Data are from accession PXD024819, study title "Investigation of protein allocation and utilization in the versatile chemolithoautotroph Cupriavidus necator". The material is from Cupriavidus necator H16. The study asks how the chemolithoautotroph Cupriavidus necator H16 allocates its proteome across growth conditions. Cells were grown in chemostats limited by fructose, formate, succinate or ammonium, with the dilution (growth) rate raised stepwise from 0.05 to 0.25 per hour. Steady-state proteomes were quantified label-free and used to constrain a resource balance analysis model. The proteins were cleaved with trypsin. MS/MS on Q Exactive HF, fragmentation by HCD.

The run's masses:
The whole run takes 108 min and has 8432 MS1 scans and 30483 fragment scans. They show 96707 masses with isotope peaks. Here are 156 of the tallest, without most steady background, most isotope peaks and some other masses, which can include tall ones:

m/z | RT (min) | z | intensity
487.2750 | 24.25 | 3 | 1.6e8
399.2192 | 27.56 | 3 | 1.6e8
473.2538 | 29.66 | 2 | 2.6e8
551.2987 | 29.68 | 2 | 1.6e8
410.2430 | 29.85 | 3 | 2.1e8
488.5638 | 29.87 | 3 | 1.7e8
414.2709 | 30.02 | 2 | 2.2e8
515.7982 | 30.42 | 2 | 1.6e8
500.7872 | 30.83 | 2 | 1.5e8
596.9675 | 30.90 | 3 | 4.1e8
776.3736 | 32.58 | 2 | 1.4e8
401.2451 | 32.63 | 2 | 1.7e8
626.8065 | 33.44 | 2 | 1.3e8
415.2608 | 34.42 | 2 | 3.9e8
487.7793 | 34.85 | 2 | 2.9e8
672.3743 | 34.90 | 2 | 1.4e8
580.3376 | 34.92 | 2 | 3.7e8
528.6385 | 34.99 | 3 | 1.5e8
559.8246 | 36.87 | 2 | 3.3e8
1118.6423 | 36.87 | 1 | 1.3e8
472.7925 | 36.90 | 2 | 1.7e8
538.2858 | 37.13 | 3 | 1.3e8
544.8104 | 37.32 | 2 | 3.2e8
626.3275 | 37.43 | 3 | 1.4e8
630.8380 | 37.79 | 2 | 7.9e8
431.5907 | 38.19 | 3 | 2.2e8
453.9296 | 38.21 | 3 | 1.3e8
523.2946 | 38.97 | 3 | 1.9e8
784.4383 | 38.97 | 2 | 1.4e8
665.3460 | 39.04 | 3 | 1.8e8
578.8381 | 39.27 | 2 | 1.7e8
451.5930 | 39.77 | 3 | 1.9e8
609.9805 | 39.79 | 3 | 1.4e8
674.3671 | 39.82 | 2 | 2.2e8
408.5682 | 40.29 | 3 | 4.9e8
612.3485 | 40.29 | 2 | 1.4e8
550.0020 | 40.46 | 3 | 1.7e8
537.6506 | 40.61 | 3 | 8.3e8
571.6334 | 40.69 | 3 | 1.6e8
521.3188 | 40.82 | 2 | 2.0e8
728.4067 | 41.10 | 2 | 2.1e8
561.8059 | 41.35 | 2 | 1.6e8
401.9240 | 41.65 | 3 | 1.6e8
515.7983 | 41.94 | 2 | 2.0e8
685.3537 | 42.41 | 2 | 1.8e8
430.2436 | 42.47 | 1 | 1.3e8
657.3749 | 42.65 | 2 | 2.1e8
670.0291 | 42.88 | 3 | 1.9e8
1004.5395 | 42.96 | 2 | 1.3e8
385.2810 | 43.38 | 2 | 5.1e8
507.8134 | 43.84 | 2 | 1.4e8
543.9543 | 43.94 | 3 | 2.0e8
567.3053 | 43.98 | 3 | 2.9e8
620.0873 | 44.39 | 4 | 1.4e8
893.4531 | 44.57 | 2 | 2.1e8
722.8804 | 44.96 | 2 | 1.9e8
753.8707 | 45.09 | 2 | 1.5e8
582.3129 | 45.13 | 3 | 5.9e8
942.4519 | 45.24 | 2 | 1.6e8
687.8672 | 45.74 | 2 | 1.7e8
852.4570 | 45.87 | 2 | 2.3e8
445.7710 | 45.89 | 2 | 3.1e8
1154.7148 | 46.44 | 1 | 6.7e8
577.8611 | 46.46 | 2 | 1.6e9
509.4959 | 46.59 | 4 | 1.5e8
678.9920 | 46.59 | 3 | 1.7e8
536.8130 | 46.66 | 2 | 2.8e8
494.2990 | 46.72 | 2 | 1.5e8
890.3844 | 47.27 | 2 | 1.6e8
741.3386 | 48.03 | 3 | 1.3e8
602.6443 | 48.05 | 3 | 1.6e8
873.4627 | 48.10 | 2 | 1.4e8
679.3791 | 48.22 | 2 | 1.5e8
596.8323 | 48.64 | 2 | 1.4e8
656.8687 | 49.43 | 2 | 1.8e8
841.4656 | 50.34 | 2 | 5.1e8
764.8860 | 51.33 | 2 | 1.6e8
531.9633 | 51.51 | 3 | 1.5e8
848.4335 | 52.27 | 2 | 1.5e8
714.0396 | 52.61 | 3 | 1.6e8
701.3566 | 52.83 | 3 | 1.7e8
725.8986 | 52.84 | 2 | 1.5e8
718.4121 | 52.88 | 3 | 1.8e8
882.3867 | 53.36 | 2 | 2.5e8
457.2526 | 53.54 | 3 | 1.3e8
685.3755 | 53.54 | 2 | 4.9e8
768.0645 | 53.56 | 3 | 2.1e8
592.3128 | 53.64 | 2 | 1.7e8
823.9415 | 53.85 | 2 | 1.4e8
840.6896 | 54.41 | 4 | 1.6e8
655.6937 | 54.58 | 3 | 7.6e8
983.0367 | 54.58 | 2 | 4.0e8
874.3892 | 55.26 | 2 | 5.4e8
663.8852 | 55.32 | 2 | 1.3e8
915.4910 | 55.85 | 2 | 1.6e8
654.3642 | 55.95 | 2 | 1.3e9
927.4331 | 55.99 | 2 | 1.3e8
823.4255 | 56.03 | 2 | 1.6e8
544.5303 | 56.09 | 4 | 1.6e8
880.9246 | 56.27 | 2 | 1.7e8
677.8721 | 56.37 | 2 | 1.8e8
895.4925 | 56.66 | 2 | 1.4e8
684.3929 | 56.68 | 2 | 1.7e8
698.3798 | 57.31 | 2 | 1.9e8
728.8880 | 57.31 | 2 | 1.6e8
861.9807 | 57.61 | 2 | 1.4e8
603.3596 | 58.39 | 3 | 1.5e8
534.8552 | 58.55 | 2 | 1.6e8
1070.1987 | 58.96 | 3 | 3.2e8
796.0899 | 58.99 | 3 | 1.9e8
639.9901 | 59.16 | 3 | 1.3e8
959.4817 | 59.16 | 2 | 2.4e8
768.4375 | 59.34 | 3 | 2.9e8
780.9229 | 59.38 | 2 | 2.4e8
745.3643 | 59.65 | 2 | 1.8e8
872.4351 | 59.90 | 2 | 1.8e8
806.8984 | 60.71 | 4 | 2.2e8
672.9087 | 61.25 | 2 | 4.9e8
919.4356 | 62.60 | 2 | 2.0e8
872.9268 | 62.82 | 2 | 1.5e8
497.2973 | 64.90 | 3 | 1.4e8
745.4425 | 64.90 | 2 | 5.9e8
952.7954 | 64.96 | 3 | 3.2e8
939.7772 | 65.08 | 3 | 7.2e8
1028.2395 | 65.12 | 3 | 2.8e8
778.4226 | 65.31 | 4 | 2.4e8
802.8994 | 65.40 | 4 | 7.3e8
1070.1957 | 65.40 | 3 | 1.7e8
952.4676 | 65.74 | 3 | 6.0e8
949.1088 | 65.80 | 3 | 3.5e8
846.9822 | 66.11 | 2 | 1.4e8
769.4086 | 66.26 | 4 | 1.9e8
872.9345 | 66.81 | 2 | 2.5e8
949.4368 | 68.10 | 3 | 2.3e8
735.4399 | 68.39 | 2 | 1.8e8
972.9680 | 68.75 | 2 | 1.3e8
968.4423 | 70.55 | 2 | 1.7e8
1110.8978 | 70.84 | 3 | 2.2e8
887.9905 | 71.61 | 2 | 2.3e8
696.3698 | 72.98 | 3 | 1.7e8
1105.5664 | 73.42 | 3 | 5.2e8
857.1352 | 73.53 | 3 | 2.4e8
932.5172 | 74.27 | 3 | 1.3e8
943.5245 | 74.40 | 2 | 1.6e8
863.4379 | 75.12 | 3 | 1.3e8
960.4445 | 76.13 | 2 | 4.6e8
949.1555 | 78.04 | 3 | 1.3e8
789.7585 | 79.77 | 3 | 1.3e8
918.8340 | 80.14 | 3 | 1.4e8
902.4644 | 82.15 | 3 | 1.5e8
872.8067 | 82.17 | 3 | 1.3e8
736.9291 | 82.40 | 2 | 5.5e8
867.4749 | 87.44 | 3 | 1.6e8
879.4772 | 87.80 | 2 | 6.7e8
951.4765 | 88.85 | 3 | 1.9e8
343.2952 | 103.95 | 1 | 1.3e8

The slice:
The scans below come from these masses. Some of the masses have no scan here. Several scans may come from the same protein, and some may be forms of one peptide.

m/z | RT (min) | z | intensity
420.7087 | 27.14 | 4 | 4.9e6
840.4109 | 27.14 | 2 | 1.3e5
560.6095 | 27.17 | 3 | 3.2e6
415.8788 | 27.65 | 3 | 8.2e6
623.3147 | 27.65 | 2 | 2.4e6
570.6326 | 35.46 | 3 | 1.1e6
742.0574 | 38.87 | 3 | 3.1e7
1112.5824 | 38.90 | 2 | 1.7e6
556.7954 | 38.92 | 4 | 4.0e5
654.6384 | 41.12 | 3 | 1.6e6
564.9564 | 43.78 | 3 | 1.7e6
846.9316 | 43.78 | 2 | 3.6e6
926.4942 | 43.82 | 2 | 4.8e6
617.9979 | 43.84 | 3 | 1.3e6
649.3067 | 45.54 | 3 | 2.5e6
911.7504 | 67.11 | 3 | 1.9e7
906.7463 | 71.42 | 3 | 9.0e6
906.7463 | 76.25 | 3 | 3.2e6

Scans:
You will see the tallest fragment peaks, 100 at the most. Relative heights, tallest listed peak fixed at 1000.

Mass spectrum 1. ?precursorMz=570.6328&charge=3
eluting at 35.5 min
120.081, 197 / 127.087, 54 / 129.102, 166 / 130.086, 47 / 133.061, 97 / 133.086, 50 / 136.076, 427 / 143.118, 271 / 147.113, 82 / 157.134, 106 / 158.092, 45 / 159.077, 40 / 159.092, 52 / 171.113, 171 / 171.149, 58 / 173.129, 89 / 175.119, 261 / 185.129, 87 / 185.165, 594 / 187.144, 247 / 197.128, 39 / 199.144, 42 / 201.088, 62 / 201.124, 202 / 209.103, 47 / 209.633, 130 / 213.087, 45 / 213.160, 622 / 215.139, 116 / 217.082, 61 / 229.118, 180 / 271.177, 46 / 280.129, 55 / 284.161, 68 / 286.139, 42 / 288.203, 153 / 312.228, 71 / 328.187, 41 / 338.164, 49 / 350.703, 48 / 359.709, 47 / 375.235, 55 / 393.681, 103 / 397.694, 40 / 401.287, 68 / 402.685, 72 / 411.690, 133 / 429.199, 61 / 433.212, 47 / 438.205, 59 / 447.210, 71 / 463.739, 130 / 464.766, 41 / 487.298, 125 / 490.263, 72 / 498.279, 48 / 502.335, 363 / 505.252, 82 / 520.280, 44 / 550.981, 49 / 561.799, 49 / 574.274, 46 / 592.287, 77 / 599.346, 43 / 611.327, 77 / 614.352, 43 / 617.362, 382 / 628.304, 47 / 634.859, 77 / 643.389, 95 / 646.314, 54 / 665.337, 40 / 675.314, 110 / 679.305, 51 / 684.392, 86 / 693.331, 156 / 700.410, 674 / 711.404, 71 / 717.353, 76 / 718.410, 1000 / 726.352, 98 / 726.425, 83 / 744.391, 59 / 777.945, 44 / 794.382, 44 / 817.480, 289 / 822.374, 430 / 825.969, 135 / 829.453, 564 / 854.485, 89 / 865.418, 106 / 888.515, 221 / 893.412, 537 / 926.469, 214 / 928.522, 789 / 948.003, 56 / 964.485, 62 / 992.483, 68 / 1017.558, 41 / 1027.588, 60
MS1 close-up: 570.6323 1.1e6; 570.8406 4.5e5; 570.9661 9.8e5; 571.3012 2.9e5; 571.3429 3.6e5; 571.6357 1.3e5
Assignment: QRGYSTEAVTDTILR
Confidence in the match: secure, 99%
Other possibilities: none
From: Phosphoribulokinase, plasmid (cfxP, P19924)
Peak annotations:
mz,ion
718.410,y6
893.412,b8
822.374,b7
136.076,imm(Y)
617.362,y5
502.335,y4
817.480,y7
143.118,AV-CO internal
175.119,y1
187.144,TI-CO internal
888.515,y8
201.124,VT internal
171.113,AV internal
693.331,b6
288.203,y2
411.690,b7^2
215.139,TI internal
865.418,a8
173.129,VT-CO internal
505.252,b4
592.287,b5
402.685,b7-H2O^2
447.210,b8^2
401.287,y3
992.483,b9
964.485,a9
201.088,EA internal
217.082,TD internal
438.205,b8-H2O^2
338.164,b6-H2O^2
350.703,y6-H2O^2
359.709,y6^2
271.177,y2-NH3
574.274,b5-H2O
158.092,y1-NH3
794.382,a7
599.346,y5-H2O
1017.558,y9
665.337,a6
197.128,TI-H2O internal
Likely co-fragmented peptide: IVVEGGVAAGIR [z=2] - b2 213.160, b3 312.228, y5 487.298, y7 643.389, y8 700.410, y9 829.453, y10 928.522, y11 1027.588

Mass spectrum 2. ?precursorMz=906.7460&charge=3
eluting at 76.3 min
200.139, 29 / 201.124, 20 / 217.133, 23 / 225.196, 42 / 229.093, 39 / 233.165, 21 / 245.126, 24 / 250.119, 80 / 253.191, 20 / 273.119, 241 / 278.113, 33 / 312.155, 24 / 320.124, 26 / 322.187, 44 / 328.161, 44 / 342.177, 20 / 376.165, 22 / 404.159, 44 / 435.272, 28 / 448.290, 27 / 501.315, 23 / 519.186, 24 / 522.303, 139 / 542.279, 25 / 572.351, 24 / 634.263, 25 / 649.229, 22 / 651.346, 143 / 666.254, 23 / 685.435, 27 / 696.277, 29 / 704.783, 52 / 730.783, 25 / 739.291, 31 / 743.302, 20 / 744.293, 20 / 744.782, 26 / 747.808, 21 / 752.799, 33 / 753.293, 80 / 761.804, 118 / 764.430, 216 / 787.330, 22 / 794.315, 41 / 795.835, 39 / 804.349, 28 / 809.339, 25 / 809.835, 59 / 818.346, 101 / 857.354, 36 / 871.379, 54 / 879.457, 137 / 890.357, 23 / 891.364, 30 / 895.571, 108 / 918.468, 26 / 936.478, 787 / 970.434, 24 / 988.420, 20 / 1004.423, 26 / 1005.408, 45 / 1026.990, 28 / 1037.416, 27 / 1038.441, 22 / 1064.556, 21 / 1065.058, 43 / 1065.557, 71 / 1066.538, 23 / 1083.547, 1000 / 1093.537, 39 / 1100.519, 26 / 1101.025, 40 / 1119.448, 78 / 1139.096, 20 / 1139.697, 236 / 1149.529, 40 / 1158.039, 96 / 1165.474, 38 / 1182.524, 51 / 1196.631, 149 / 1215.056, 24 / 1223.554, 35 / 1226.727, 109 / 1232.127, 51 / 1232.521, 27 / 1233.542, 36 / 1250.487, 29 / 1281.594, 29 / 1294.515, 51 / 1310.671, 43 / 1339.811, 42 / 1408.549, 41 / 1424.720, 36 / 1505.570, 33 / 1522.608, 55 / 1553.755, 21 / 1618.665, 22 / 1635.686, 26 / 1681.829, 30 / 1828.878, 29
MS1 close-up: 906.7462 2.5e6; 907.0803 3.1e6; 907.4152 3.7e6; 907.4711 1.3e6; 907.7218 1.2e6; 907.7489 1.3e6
Assignment: TGNMN(+0.98)FSHFGAENNLFGDLESLFR
Confidence in the match: secure, 98%
Other possibilities: none
From: Phosphoribulokinase, plasmid (cfxP, P19924)
Peak annotations:
mz,ion
1083.547,y9
936.478,y8
273.119,b3
764.430,y6
1196.631,y10
651.346,y5
522.303,y4
879.457,y7
761.804,b14^2
818.346,b15^2
1158.039,y20^2
753.293,b7
809.835,b15-NH3^2
1522.608,b14
704.783,b13^2
1294.515,b12
322.187,y2
404.159,b4
1310.671,y11
1408.549,b13
1149.529,y20-NH3^2
1101.025,y19^2 isotope
229.093,NN internal
1165.474,b11
1424.720,y12
1223.554,y21^2
752.799,b14-H2O^2
1505.570,b14-NH3
1681.829,y15
1828.878,y16
1026.990,y18^2
435.272,y3
1037.416,b9
1100.519,y19^2
918.468,y8-H2O
320.124,FGD internal
1635.686,b15
542.279,y9^2
809.339,b15-H2O^2
245.126,a3
1215.056,y21-NH3^2
519.186,b5
666.254,b6
1618.665,b15-NH3
376.165,a4
649.229,b6-NH3
1553.755,y13
201.124,SL internal
342.177,NNL internal

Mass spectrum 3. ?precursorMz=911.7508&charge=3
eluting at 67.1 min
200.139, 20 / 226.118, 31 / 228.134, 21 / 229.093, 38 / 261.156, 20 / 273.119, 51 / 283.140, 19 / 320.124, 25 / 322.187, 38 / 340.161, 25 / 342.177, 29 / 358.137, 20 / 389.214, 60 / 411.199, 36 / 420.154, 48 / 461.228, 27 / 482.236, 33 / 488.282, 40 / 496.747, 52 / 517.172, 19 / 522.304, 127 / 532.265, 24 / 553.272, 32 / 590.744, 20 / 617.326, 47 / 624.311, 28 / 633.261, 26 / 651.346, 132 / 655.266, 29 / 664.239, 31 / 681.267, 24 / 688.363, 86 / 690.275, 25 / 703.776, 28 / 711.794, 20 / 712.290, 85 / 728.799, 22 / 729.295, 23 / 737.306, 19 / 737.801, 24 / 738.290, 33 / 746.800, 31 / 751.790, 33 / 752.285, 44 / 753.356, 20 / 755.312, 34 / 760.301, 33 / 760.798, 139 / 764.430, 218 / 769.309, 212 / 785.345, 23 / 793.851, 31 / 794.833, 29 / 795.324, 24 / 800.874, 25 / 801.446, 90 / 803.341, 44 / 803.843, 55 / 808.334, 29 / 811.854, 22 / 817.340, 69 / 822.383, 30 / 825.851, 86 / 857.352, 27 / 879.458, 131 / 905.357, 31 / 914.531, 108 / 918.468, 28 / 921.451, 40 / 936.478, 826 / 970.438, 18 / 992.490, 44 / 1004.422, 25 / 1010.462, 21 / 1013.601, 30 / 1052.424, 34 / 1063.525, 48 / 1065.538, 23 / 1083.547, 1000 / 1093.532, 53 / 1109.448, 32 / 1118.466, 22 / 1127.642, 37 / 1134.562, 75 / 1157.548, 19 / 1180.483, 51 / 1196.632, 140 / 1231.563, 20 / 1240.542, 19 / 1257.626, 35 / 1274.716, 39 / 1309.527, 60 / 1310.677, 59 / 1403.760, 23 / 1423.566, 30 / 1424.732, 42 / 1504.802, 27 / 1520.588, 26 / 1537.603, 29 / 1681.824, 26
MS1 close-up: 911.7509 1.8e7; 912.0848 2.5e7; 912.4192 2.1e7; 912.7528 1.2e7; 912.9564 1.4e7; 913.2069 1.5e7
Compared with scan 2, this peptide measures about 15.01 Da heavier. Shared peaks include that scan's y5, y6, y7, y8, y9, y10, y11 and y15. Shifted by that mass: scan 2's b6 to 681.267, b9 to 1052.424, b11 to 1180.483, b12 to 1309.527, b13 to 1423.566.
Assignment: TGNM(+15.99)NFSHFGAENNLFGDLESLFR
Confidence in the match: secure, 99%
Other possibilities: none
From: Phosphoribulokinase, plasmid (cfxP, P19924)
Peak annotations:
mz,ion
1083.547,y9
936.478,y8
764.430,y6
769.309,b14^2
1196.632,y10
760.798,b14-NH3^2
651.346,y5
879.458,y7
522.304,y4
825.851,b15^2
712.290,b13^2
817.340,b15-NH3^2
1309.527,b12
1310.677,y11
273.119,b3
1180.483,b11
420.154,b4
229.093,NN internal
322.187,y2
1052.424,b9
760.301,b14-H2O^2
1109.448,b10
905.357,b8
664.239,b6-NH3
1423.566,b13
655.266,b12^2
342.177,NNL internal
1537.603,b14
703.776,b13-NH3^2
918.468,y8-H2O
1681.824,y15
1520.588,b14-NH3
320.124,FGD internal
681.267,b6
1065.538,y9-H2O
228.134,NL internal
358.137,ENN internal
590.744,b11^2
200.139,NL-CO internal
1157.548,y20^2
517.172,b5-NH3
Likely co-fragmented peptide: FGVSAAAM(+15.99)AVAAAPGAGGAAAAEEQTEFNVILAEVGANK [z=4] - y2 261.156, y4 389.214, y5 488.282, y6 617.326, y7 688.363, y8 801.446, b9 822.383, y9 914.531, b10 921.451, b11 992.490, y10 1013.601, b12 1063.525, y11 1127.642, b13 1134.562, y12 1274.716, y13 1403.760, y14 1504.802

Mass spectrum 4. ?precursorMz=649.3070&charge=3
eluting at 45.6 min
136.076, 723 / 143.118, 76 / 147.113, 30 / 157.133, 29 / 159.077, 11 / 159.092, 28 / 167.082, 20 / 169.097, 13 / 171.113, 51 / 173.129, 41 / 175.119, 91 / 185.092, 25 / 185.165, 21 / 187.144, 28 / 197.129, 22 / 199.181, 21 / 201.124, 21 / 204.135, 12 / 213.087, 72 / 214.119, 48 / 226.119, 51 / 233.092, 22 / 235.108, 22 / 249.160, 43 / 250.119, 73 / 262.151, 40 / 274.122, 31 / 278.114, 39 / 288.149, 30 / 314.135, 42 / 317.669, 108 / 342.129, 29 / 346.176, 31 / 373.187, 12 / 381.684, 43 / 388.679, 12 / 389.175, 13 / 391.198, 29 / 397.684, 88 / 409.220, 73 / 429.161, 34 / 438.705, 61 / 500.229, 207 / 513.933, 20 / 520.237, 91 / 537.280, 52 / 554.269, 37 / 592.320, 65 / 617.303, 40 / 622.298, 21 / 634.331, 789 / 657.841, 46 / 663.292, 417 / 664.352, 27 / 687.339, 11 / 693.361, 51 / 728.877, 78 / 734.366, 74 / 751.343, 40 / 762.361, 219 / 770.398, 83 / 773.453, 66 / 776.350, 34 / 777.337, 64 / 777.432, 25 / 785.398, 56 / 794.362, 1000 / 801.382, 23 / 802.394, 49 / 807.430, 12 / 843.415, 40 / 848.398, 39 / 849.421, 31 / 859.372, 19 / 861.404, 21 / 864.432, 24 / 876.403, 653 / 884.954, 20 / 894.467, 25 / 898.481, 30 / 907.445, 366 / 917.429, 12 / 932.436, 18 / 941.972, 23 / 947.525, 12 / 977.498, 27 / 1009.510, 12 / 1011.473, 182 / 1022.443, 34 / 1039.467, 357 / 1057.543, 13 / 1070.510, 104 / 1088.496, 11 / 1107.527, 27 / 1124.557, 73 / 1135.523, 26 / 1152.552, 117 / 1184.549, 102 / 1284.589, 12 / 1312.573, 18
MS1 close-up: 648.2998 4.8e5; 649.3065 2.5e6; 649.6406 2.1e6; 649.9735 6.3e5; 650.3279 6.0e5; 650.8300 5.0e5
Assignment: RMPDYVNYIC(+57.02)PQFSR
Confidence in the match: secure, 99%
Other possibilities: none
From: Phosphoribulokinase, plasmid (cfxP, P19924)
Peak annotations:
mz,ion
794.362,y6
634.331,y5
136.076,imm(Y)
876.403,b7
663.292,b5
907.445,y7
1039.467,b8
762.361,b6
500.229,b4
1011.473,a8
1152.552,b9
317.669,y5^2
1070.510,y8
1184.549,y9
175.119,y1
520.237,b8^2
397.684,y6^2
734.366,a6
250.119,NY-CO internal
1124.557,a9
409.220,y3
213.087,PD internal
777.337,y6-NH3
438.705,b7^2
537.280,y4
226.119,PQ internal
214.119,VN internal
381.684,b6^2
262.151,y2
617.303,y5-NH3
278.114,NY internal
776.350,y6-H2O
1022.443,b8-NH3
274.122,IC(+57.02) internal
288.149,b2
391.198,NYI internal
1135.523,b9-NH3
185.092,PD-CO internal
235.108,FS internal
859.372,b7-NH3
1312.573,b10
389.175,y6-NH3^2
388.679,y6-H2O^2
373.187,PQF internal
1284.589,a10

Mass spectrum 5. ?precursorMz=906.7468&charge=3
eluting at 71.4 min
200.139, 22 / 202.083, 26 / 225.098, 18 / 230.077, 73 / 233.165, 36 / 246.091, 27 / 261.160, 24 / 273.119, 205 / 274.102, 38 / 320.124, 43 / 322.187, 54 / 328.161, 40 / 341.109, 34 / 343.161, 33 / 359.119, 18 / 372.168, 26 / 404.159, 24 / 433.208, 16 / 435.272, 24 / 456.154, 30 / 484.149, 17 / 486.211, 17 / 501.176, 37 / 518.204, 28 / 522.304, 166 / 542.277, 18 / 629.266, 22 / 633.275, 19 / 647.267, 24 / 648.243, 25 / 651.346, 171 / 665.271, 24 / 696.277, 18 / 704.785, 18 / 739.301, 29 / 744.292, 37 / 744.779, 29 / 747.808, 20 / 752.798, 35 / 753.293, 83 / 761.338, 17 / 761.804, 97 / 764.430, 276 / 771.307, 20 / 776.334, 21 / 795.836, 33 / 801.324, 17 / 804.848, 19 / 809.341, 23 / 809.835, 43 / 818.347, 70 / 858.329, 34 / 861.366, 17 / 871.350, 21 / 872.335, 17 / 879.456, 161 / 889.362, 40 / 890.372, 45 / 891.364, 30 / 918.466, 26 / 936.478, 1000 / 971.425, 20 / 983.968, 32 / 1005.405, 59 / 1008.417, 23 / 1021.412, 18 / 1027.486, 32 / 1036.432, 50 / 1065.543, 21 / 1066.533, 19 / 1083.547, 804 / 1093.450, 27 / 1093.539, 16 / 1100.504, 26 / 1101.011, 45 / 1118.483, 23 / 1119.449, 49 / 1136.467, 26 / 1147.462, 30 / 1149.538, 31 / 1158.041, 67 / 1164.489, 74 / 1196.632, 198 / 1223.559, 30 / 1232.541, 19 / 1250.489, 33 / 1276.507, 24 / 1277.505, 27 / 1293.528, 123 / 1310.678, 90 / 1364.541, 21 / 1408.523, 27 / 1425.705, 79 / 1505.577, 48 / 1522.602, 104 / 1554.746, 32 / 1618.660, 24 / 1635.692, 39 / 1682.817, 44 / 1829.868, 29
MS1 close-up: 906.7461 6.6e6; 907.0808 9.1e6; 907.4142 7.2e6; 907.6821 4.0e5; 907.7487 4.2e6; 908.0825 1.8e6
The same precursor as scan 2, but 5 min earlier. A modification may sit on another residue here, which would move the fragments between the two sites. Recurring here: scan 2's y7, y8, y9, y9^2, y10, y11, y20^2 and y21^2.
Assignment: TGNMNFSHFGAEN(+0.98)NLFGDLESLFR
Confidence in the match: secure, 98%
Other possibilities: none
From: Phosphoribulokinase, plasmid (cfxP, P19924)
Peak annotations:
mz,ion
936.478,y8
1083.547,y9
764.430,y6
273.119,b3
1196.632,y10
651.346,y5
522.304,y4
879.456,y7
1293.528,b12
1522.602,b14
761.804,b14^2
1310.678,y11
753.293,b14-NH3^2
1425.705,y12
1164.489,b11
230.077,N(+0.98)N internal
818.347,b15^2
1158.041,y20^2
322.187,y2
1036.432,b9
1505.577,b14-NH3
1101.011,y19^2
890.372,b8 isotope
1682.817,y15
809.835,b15-NH3^2
320.124,FGD internal
889.362,b8
1635.692,b15
501.176,b5-NH3
233.165,LF-CO internal
752.798,b14-H2O^2
341.109,EN(+0.98)N-H2O internal
343.161,N(+0.98)NL internal
1027.486,y18^2
983.968,y17^2
1554.746,y13
1147.462,b11-NH3
1223.559,y21^2
1829.868,y16
518.204,b5
1093.450,b10
1277.505,b12-NH3 isotope
246.091,NM internal
202.083,N(+0.98)N-CO internal
372.168,FSH internal
918.466,y8-H2O
648.243,b6-NH3
435.272,y3
1276.507,b12-NH3
665.271,b6
647.267,b12^2
404.159,b4
1618.660,b15-NH3
261.160,LF internal
809.341,b15-H2O^2
1065.543,y9-H2O
871.350,b8-H2O
542.277,y9^2
225.098,SH internal
359.119,EN(+0.98)N internal
704.785,b13^2
872.335,b8-NH3
861.366,a8
486.211,NFSH internal
433.208,LFGD internal

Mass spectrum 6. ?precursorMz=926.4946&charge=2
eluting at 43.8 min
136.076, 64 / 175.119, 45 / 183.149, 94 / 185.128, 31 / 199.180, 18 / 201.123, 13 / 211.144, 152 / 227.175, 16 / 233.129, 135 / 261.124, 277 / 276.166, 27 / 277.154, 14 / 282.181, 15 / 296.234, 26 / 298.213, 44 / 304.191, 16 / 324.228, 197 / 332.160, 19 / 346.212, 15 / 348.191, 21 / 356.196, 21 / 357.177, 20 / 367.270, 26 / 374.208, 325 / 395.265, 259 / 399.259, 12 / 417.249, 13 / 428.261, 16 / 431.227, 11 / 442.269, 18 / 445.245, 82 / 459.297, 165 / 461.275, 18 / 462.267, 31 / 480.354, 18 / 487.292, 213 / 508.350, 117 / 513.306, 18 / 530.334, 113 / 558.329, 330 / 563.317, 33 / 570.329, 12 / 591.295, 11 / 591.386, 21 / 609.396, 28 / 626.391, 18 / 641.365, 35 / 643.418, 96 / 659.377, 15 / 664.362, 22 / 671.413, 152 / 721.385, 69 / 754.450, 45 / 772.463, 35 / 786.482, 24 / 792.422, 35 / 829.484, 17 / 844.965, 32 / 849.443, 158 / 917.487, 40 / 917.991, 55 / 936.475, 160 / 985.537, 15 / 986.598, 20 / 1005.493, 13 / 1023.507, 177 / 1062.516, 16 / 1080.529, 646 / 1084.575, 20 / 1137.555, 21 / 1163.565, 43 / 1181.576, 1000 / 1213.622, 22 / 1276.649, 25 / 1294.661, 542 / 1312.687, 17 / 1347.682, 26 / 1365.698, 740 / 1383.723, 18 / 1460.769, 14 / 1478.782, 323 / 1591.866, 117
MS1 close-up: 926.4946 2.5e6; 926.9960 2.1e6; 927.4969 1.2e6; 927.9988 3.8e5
Assignment: YPIIAITGSSGAGTTSVTR
Confidence in the match: secure, 99%
Other possibilities: none
From: Phosphoribulokinase, plasmid (cfxP, P19924)
Peak annotations:
mz,ion
1181.576,y13
1365.698,y15
1080.529,y12
1294.661,y14
558.329,b5
374.208,b3
1478.782,y16
261.124,b2
395.265,PIIA internal
487.292,b4
324.228,PII internal
1023.507,y11
459.297,a4
936.475,y10
849.443,y9
211.144,PI internal
671.413,b6
233.129,a2
1591.866,y17
508.350,PIIAI internal
530.334,a5
643.418,a6
183.149,PI-CO internal
445.245,y4-NH3
721.385,y7
136.076,imm(Y)
917.991,precursor-H2O^2 isotope
175.119,y1
754.450,b7-H2O
298.213,IIA internal
1163.565,y13-H2O
917.487,precursor-H2O^2
772.463,b7
792.422,y8
563.317,y5
844.965,y18^2
185.128,IA internal
462.267,y4
609.396,PIIAIT internal
276.166,y2
1347.682,y15-H2O
1276.649,y14-H2O
664.362,y6
356.196,b3-H2O
199.180,II-CO internal
829.484,b8
227.175,II internal
1062.516,y12-H2O
346.212,a3
985.537,b10-H2O
1460.769,y16-H2O
201.123,VT internal
1005.493,y11-H2O
399.259,IAIT internal
591.295,y13^2

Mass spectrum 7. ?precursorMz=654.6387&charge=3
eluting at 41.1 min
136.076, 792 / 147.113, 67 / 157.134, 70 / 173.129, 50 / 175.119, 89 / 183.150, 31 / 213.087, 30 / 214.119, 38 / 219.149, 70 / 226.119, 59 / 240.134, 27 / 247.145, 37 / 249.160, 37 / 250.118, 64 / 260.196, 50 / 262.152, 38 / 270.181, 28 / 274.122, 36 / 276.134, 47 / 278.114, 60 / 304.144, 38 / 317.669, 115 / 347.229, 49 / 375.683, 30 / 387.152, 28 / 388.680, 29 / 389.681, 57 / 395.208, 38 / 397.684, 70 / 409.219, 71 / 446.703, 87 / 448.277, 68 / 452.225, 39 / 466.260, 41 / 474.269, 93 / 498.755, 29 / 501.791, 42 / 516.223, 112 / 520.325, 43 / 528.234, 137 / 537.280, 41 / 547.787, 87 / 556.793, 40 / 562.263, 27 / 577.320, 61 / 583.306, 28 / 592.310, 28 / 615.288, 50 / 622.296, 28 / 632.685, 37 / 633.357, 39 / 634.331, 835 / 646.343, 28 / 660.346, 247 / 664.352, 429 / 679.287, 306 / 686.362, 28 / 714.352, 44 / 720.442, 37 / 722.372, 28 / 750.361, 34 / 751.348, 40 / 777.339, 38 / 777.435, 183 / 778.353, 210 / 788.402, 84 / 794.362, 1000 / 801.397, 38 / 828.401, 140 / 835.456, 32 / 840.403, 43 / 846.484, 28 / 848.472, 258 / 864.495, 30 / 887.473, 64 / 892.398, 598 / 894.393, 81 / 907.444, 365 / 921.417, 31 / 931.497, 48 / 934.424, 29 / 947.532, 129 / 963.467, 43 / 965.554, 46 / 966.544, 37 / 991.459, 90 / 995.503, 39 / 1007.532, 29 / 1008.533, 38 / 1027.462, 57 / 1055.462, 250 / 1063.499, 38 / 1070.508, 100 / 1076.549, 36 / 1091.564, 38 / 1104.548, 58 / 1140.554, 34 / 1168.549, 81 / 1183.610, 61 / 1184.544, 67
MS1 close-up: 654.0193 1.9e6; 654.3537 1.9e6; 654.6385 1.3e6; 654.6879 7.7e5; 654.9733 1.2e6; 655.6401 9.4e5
Against scan 4, this peptide measures about 16.00 Da heavier. Recurring here: that scan's y4, y5, y5^2, y6, y6^2, y7, y8 and y9. Shifted by that mass, divided by the ion's charge: that scan's b2 to 304.144, b4 to 516.223, b5 to 679.287, b6 to 778.353, b6^2 to 389.681.
Assignment: RM(+15.99)PDYVNYIC(+57.02)PQFSR
Confidence in the match: secure, 99%
Other possibilities: none
From: Phosphoribulokinase, plasmid (cfxP, P19924)
Peak annotations:
mz,ion
794.362,y6
634.331,y5
136.076,imm(Y)
892.398,b7
907.444,y7
679.287,b5
1055.462,b8
778.353,b6
828.401,b7-CH4SO
528.234,b8^2
317.669,y5^2
516.223,b4
1070.508,y8
991.459,b8-CH4SO
175.119,y1
446.703,b7^2
1168.549,b9
894.393,b14^2
409.219,y3
397.684,y6^2
1184.544,y9
250.118,NY-CO internal
278.114,NY internal
226.119,PQ internal
1104.548,b9-CH4SO
389.681,b6^2
1027.462,a8
615.288,b5-CH4SO
276.134,QF internal
714.352,b6-CH4SO
537.280,y4
452.225,b4-CH4SO
262.152,y2
304.144,b2
214.119,VN internal
274.122,IC(+57.02) internal
1140.554,a9
750.361,a6
213.087,PD internal
388.680,y6-H2O^2
Likely co-fragmented peptide: VGILHSLSGTM(+15.99)AISETSLK [z=3] - y1 147.113, y2 260.196, b3 270.181, y3 347.229, y4 448.277, b5 520.325, y5 577.320, y6 664.352, b7 720.442, y7 777.435, y8 848.472, b9 864.495, y9 995.503, b12 1183.610

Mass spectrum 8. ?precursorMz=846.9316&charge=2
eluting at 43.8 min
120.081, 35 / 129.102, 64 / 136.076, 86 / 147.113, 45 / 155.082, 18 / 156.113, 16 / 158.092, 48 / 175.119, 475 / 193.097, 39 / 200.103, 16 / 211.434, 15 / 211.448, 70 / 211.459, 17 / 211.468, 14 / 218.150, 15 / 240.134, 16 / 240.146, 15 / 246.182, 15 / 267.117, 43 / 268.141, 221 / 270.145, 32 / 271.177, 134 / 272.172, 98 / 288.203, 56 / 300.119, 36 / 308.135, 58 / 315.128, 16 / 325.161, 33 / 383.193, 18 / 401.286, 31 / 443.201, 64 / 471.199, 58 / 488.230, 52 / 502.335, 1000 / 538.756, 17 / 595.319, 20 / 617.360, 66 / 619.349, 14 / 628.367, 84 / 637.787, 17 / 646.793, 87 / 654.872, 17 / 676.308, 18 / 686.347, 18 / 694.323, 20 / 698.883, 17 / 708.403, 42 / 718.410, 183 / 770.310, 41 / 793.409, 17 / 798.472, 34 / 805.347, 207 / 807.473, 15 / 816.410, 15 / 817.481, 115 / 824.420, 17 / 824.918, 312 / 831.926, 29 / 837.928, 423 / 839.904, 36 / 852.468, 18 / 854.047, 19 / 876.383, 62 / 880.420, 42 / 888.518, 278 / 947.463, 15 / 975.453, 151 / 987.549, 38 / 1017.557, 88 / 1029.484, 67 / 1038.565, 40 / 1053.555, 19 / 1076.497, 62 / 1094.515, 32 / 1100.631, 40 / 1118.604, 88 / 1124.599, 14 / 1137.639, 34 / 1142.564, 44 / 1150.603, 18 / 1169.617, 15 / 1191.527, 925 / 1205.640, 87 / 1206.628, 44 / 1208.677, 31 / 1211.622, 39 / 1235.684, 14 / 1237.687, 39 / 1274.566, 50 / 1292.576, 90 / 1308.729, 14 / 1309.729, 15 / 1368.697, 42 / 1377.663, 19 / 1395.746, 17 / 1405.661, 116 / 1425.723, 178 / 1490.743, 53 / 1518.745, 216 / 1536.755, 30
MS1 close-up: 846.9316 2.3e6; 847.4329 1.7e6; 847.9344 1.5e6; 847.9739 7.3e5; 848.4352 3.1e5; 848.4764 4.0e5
Against scan 1, this peptide measures about 17.03 Da lighter. Shared peaks include scan 1's y2, y3, y4, y5, y6, y7, y8 and y9. Shifted by that mass: scan 1's b4 to 488.230, b6 to 676.308, b7 to 805.347, b8 to 876.383, b9 to 975.453.
Assignment: (-17.03)-QRGYSTEAVTDTILR
Confidence in the match: secure, 99%
Other possibilities: none
From: Phosphoribulokinase, plasmid (cfxP, P19924)
Peak annotations:
mz,ion
502.335,y4
1191.527,b11
175.119,y1
837.928,precursor-H2O^2
888.518,y8
268.141,b2
1518.745,b14
805.347,b7
718.410,y6
1425.723,y13
975.453,b9
271.177,y2-NH3
1405.661,b13
817.481,y7
1292.576,b12
1017.557,y9
1118.604,y10
1205.640,y11
646.793,b12^2
136.076,imm(Y)
617.360,y5
1076.497,b10
876.383,b8
308.135,b3-NH3
471.199,b4-NH3
288.203,y2
1490.743,a14
488.230,b4
1274.566,b12-H2O
158.092,y1-NH3
1368.697,y12
325.161,b3
401.286,y3
694.323,b13-H2O^2
1377.663,a13
676.308,b6
637.787,b12-H2O^2
538.756,b10^2
240.146,a2
947.463,a9

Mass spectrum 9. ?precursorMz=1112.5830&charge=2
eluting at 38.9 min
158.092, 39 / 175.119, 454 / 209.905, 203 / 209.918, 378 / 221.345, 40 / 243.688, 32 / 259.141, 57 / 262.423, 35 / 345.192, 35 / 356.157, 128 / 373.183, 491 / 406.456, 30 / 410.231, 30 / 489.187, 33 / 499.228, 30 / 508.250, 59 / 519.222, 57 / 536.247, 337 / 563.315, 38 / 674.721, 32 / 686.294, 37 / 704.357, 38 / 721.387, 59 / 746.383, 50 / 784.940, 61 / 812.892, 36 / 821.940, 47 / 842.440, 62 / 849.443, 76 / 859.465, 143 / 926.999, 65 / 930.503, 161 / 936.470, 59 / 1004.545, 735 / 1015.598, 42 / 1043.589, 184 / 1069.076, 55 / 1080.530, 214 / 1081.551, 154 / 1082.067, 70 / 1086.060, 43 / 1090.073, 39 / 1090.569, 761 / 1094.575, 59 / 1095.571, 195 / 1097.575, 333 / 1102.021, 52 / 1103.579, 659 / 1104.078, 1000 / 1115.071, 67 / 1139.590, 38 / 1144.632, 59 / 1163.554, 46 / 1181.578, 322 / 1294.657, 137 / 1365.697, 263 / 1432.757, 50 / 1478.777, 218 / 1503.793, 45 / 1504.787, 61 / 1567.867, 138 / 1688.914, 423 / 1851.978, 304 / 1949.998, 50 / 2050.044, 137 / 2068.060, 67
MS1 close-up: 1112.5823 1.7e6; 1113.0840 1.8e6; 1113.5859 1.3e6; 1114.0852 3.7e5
Relative to scan 6, the neutral mass is about 372.18 Da heavier. The peaks in common include scan 6's y7, y9, y10, y12, y13, y14, y15 and y16. Shifted by that mass: that scan's b3 to 746.383 (b6 here), b4 to 859.465 (b7 here), b5 to 930.503 (b8 here), b6 to 1043.589 (b9 here), b7 to 1144.632 (b10 here).
Assignment: SERYPIIAITGSSGAGTTSVTR
Confidence in the match: secure, 99%
Other possibilities: none
From: Phosphoribulokinase, plasmid (cfxP, P19924)
Peak annotations:
mz,ion
1104.078,precursor-NH3^2
1004.545,y20^2
1103.579,precursor-H2O^2
373.183,b3
175.119,y1
1688.914,y18
536.247,b4
1181.578,y13
1851.978,y19
1365.697,y15
1478.777,y16
1080.530,y12
1043.589,b9
930.503,b8
859.465,b7
2050.044,b21
1294.657,y14
356.157,b3-NH3
849.443,y9
842.440,b7-NH3
1504.787,b15 isotope
1144.632,b10
936.470,y10
721.387,y7
508.250,a4
519.222,b4-NH3
259.141,y2-NH3
1069.076,y21^2
746.383,b6
1432.757,b14
1163.554,y13-H2O
1503.793,b15
1015.598,a9
158.092,y1-NH3
563.315,y5
704.357,y7-NH3
345.192,a3

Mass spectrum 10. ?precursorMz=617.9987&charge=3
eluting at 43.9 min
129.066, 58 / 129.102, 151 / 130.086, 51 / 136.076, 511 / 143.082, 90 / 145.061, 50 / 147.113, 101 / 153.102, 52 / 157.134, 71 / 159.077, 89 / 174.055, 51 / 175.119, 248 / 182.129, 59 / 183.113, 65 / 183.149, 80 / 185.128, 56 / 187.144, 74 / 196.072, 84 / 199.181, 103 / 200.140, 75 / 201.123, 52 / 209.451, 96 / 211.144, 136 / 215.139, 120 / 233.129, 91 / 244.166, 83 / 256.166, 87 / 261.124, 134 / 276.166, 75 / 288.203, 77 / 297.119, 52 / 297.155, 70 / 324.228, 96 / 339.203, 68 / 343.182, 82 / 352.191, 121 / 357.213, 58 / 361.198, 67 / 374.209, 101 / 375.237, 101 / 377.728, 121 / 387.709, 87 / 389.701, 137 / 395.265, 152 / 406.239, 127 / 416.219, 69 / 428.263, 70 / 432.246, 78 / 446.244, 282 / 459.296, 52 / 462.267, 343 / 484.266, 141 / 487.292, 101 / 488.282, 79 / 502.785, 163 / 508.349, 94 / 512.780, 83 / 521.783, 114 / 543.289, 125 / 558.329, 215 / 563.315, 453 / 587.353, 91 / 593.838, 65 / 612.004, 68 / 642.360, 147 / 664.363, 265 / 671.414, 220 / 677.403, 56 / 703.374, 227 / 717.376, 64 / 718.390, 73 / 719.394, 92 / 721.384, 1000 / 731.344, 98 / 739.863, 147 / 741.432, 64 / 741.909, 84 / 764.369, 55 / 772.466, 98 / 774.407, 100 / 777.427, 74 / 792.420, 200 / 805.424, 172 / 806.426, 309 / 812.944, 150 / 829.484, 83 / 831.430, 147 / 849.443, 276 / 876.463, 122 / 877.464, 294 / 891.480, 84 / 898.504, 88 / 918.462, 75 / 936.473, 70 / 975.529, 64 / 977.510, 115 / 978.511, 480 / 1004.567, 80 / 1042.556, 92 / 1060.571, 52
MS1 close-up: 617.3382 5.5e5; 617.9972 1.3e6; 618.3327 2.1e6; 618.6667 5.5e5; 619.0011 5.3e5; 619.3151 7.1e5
The same neutral mass as scan 6, in a different charge state and at about the same time. The peaks in common include that scan's y2, y4, y5, y6, y7, y8, y9 and y10.
Assignment: YPIIAITGSSGAGTTSVTR
Confidence in the match: secure, 99%
Other possibilities: none
From: Phosphoribulokinase, plasmid (cfxP, P19924)
Peak annotations:
mz,ion
721.384,y7
136.076,imm(Y)
563.315,y5
462.267,y4
849.443,y9
664.363,y6
175.119,y1
703.374,y7-H2O
671.414,b6
558.329,b5
792.420,y8
395.265,PIIA internal
831.430,y9-H2O
211.144,PI internal
261.124,b2
352.191,y7-H2O^2
215.139,IT internal
375.237,y3
374.209,b3
487.292,b4
774.407,y8-H2O
772.466,b7
324.228,PII internal
508.349,PIIAI internal
1042.556,b11-H2O
233.129,a2
159.077,TG internal
898.504,b9-H2O
387.709,y8-H2O^2
829.484,b8
183.149,PI-CO internal
276.166,y2
918.462,y10-H2O
187.144,IT-CO internal
157.134,IA-CO internal
936.473,y10
416.219,y9-H2O^2
361.198,y7^2
183.113,VT-H2O internal
129.066,GA internal
185.128,IA internal
459.296,a4
201.123,VT internal
1060.571,b11
145.061,GS internal
Likely co-fragmented peptide: AAITASMVAELR [z=2] - b2 143.082, b3 256.166, y2 288.203, b4 357.213, y4 488.282, y5 587.353, y6 718.390, y7 805.424, y8 876.463, y9 977.510

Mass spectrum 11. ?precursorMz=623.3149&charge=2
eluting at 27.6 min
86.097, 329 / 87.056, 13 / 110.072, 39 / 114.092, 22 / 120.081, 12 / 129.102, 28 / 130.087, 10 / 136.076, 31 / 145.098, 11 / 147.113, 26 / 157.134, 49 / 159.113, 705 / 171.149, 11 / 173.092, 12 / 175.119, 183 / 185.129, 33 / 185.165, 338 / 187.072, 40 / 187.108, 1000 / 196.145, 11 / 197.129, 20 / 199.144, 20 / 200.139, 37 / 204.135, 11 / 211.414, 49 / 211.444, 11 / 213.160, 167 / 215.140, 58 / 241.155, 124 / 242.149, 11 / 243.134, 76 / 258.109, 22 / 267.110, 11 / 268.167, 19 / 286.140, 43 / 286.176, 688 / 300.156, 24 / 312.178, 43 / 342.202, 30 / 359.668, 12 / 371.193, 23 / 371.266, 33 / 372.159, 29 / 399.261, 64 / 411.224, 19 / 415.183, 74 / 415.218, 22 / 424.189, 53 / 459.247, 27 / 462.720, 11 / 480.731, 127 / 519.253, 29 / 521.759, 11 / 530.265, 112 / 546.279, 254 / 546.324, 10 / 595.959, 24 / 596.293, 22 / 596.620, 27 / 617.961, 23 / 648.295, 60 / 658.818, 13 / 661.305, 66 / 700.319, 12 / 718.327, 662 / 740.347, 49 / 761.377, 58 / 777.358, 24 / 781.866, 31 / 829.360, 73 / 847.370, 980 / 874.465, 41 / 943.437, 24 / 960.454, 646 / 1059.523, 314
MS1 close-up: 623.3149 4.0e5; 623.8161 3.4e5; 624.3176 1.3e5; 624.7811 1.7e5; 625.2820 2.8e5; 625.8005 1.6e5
Assignment: SVVIEGDSFHR
Confidence in the match: secure, 99%
Other possibilities: none
From: Phosphoribulokinase, plasmid (cfxP, P19924)
Peak annotations:
mz,ion
187.108,b2
847.370,y7
159.113,a2
286.176,b3
718.327,y6
960.454,y8
185.165,VI-CO internal
86.097,imm(L/I)
1059.523,y9
546.279,y4
175.119,y1
213.160,VI internal
480.731,y8^2
530.265,y9^2
243.134,IE internal
415.183,y7-H2O^2
829.360,y7-H2O
661.305,y5
399.261,b4
215.140,IE-CO internal
424.189,y7^2
312.178,y2
187.072,EG internal
110.072,imm(H)
371.266,a4
342.202,VIE internal
459.247,y3
300.156,IEG internal
199.144,VV internal
268.167,b3-H2O
120.081,imm(F)
700.319,y6-H2O
359.668,y6^2
171.149,VV-CO internal

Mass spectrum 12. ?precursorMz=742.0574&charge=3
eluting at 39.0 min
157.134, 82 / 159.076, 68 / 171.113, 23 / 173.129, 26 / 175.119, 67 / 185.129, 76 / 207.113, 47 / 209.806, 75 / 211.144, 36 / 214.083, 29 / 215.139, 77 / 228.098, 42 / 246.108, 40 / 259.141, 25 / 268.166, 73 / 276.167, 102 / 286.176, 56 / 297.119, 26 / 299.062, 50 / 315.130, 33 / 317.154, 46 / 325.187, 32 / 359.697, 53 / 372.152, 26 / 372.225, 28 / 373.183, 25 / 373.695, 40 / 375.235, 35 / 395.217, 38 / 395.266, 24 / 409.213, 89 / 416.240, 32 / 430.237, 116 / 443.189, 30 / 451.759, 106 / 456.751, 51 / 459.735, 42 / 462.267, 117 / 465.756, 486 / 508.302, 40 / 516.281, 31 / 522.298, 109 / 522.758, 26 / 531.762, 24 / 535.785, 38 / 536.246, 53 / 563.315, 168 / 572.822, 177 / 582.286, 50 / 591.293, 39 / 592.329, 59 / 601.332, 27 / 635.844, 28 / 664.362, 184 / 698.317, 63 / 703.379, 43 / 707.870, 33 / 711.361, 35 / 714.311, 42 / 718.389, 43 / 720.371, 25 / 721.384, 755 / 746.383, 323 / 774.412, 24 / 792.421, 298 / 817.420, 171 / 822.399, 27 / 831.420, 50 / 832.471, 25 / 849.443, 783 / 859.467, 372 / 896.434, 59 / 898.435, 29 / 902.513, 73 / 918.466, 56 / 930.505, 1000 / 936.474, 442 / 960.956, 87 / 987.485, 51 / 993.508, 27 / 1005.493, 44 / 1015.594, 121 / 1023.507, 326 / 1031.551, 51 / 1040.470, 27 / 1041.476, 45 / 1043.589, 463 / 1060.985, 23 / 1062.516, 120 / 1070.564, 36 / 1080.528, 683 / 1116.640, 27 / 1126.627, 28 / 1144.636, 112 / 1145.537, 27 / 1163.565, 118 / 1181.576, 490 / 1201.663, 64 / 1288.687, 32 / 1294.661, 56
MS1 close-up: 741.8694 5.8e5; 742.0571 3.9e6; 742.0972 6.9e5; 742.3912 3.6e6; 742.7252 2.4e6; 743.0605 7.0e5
The same neutral mass as scan 9, at another charge and at about the same time. The peaks in common include scan 9's y1, y5, y7, y9, y10, y12, y13 and y14.
Assignment: SERYPIIAITGSSGAGTTSVTR
Confidence in the match: secure, 99%
Other possibilities: none
From: Phosphoribulokinase, plasmid (cfxP, P19924)
Peak annotations:
mz,ion
930.505,b8
849.443,y9
721.384,y7
1080.528,y12
1181.576,y13
465.756,b8^2
1043.589,b9
936.474,y10
859.467,b7
1023.507,y11
746.383,b6
792.421,y8
664.362,y6
572.822,b10^2
563.315,y5
1015.594,a9
1062.516,y12-H2O
1163.565,y13-H2O
462.267,y4
430.237,b7^2
1144.636,b10
522.298,b9^2
276.167,y2
157.134,IA-CO internal
215.139,IT internal
185.129,IA internal
902.513,a8
268.166,AIT-H2O internal
159.076,TG internal
175.119,y1
1201.663,b11
592.329,b11-H2O^2
918.466,y10-H2O
286.176,AIT internal
1294.661,y14
536.246,b4
456.751,b8-H2O^2
582.286,y13-H2O^2
317.154,b5^2
1005.493,y11-H2O
718.389,a6
703.379,y7-H2O
228.098,TGS-H2O internal
459.735,y10-H2O^2
246.108,TGS internal
373.695,b6^2
591.293,y13^2
211.144,PI internal
375.235,y3
707.870,b14-H2O^2
1288.687,b12
635.844,b12-H2O^2
1126.627,b10-H2O
1116.640,a10
601.332,b11^2
373.183,b3
259.141,y2-NH3
531.762,y12-H2O^2
395.266,PIIA internal
774.412,y8-H2O

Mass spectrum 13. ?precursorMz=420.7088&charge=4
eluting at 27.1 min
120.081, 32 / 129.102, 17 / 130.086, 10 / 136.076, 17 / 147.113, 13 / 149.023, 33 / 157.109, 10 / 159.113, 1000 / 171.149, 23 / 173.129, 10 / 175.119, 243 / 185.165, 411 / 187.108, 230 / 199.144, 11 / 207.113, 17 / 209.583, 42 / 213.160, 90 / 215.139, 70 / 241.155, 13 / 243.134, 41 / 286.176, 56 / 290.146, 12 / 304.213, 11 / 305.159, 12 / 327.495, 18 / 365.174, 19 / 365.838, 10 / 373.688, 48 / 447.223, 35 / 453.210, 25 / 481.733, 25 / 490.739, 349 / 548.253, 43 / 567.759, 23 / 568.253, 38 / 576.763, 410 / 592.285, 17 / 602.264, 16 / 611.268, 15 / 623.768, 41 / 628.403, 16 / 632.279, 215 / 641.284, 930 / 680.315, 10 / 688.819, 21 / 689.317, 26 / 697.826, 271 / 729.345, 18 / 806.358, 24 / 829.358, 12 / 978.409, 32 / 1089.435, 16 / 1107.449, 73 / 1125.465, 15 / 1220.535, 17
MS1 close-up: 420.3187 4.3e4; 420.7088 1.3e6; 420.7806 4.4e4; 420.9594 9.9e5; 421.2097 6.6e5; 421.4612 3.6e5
Relative to scan 11, this peptide measures about 434.19 Da heavier. Recurring here: that scan's b2, b3 and y1. Moved by the same mass, divided by the ion's charge: scan 11's y6^2 to 576.763 (y9^2 here), y7^2 to 641.284 (y10^2 here), y8^2 to 697.826 (y11^2 here).
Assignment: SVVIEGDSFHRYDR
Confidence in the match: secure, 99%
Other possibilities: none
From: Phosphoribulokinase, plasmid (cfxP, P19924)
Peak annotations:
mz,ion
159.113,a2
641.284,y10^2
185.165,VI-CO internal
576.763,y9^2
490.739,y7^2
697.826,y11^2
175.119,y1
187.108,b2
632.279,y10-H2O^2
213.160,VI internal
215.139,IE-CO internal
286.176,b3
373.688,y5^2
548.253,y8^2
243.134,IE internal
568.253,y9-NH3^2
447.223,y6^2
120.081,imm(F)
689.317,y11-NH3^2
453.210,y3
481.733,y7-H2O^2
567.759,y9-H2O^2
171.149,VV-CO internal
688.819,y11-H2O^2
365.174,y5-NH3^2
729.345,y5-NH3
327.495,y7^3
592.285,y4-NH3
136.076,imm(Y)
305.159,y4^2
290.146,y2
199.144,VV internal
365.838,y8^3
157.109,y1-H2O

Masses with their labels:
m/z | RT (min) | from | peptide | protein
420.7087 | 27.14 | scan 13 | SVVIEGDSFHRYDR | cfxP
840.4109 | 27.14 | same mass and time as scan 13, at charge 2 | SVVIEGDSFHRYDR | cfxP
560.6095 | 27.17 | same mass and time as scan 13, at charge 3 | SVVIEGDSFHRYDR | cfxP
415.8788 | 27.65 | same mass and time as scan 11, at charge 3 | SVVIEGDSFHR | cfxP
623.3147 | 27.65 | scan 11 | SVVIEGDSFHR | cfxP
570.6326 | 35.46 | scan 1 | QRGYSTEAVTDTILR | cfxP
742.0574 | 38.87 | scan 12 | SERYPIIAITGSSGAGTTSVTR | cfxP
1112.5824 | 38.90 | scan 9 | SERYPIIAITGSSGAGTTSVTR | cfxP
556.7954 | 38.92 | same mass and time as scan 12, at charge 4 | SERYPIIAITGSSGAGTTSVTR | cfxP
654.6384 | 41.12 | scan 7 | RM(+15.99)PDYVNYIC(+57.02)PQFSR | cfxP
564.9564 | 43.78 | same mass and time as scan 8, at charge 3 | (-17.03)-QRGYSTEAVTDTILR | cfxP
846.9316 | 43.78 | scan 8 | (-17.03)-QRGYSTEAVTDTILR | cfxP
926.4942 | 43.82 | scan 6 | YPIIAITGSSGAGTTSVTR | cfxP
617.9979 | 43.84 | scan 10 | YPIIAITGSSGAGTTSVTR | cfxP
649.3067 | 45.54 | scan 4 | RMPDYVNYIC(+57.02)PQFSR | cfxP
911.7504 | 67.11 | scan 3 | TGNM(+15.99)NFSHFGAENNLFGDLESLFR | cfxP
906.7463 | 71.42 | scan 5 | TGNMNFSHFGAEN(+0.98)NLFGDLESLFR | cfxP
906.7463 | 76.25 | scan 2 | TGNMN(+0.98)FSHFGAENNLFGDLESLFR | cfxP

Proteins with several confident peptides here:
- Scans 1, 2, 3, 4, 5, 6, 7, 8, 9, 10, 11, 12 and 13: 7 peptides of Phosphoribulokinase, plasmid (cfxP, P19924). These scans cover residues 2-23, 36-49, 62-85 and 172-201 of its 292 residues.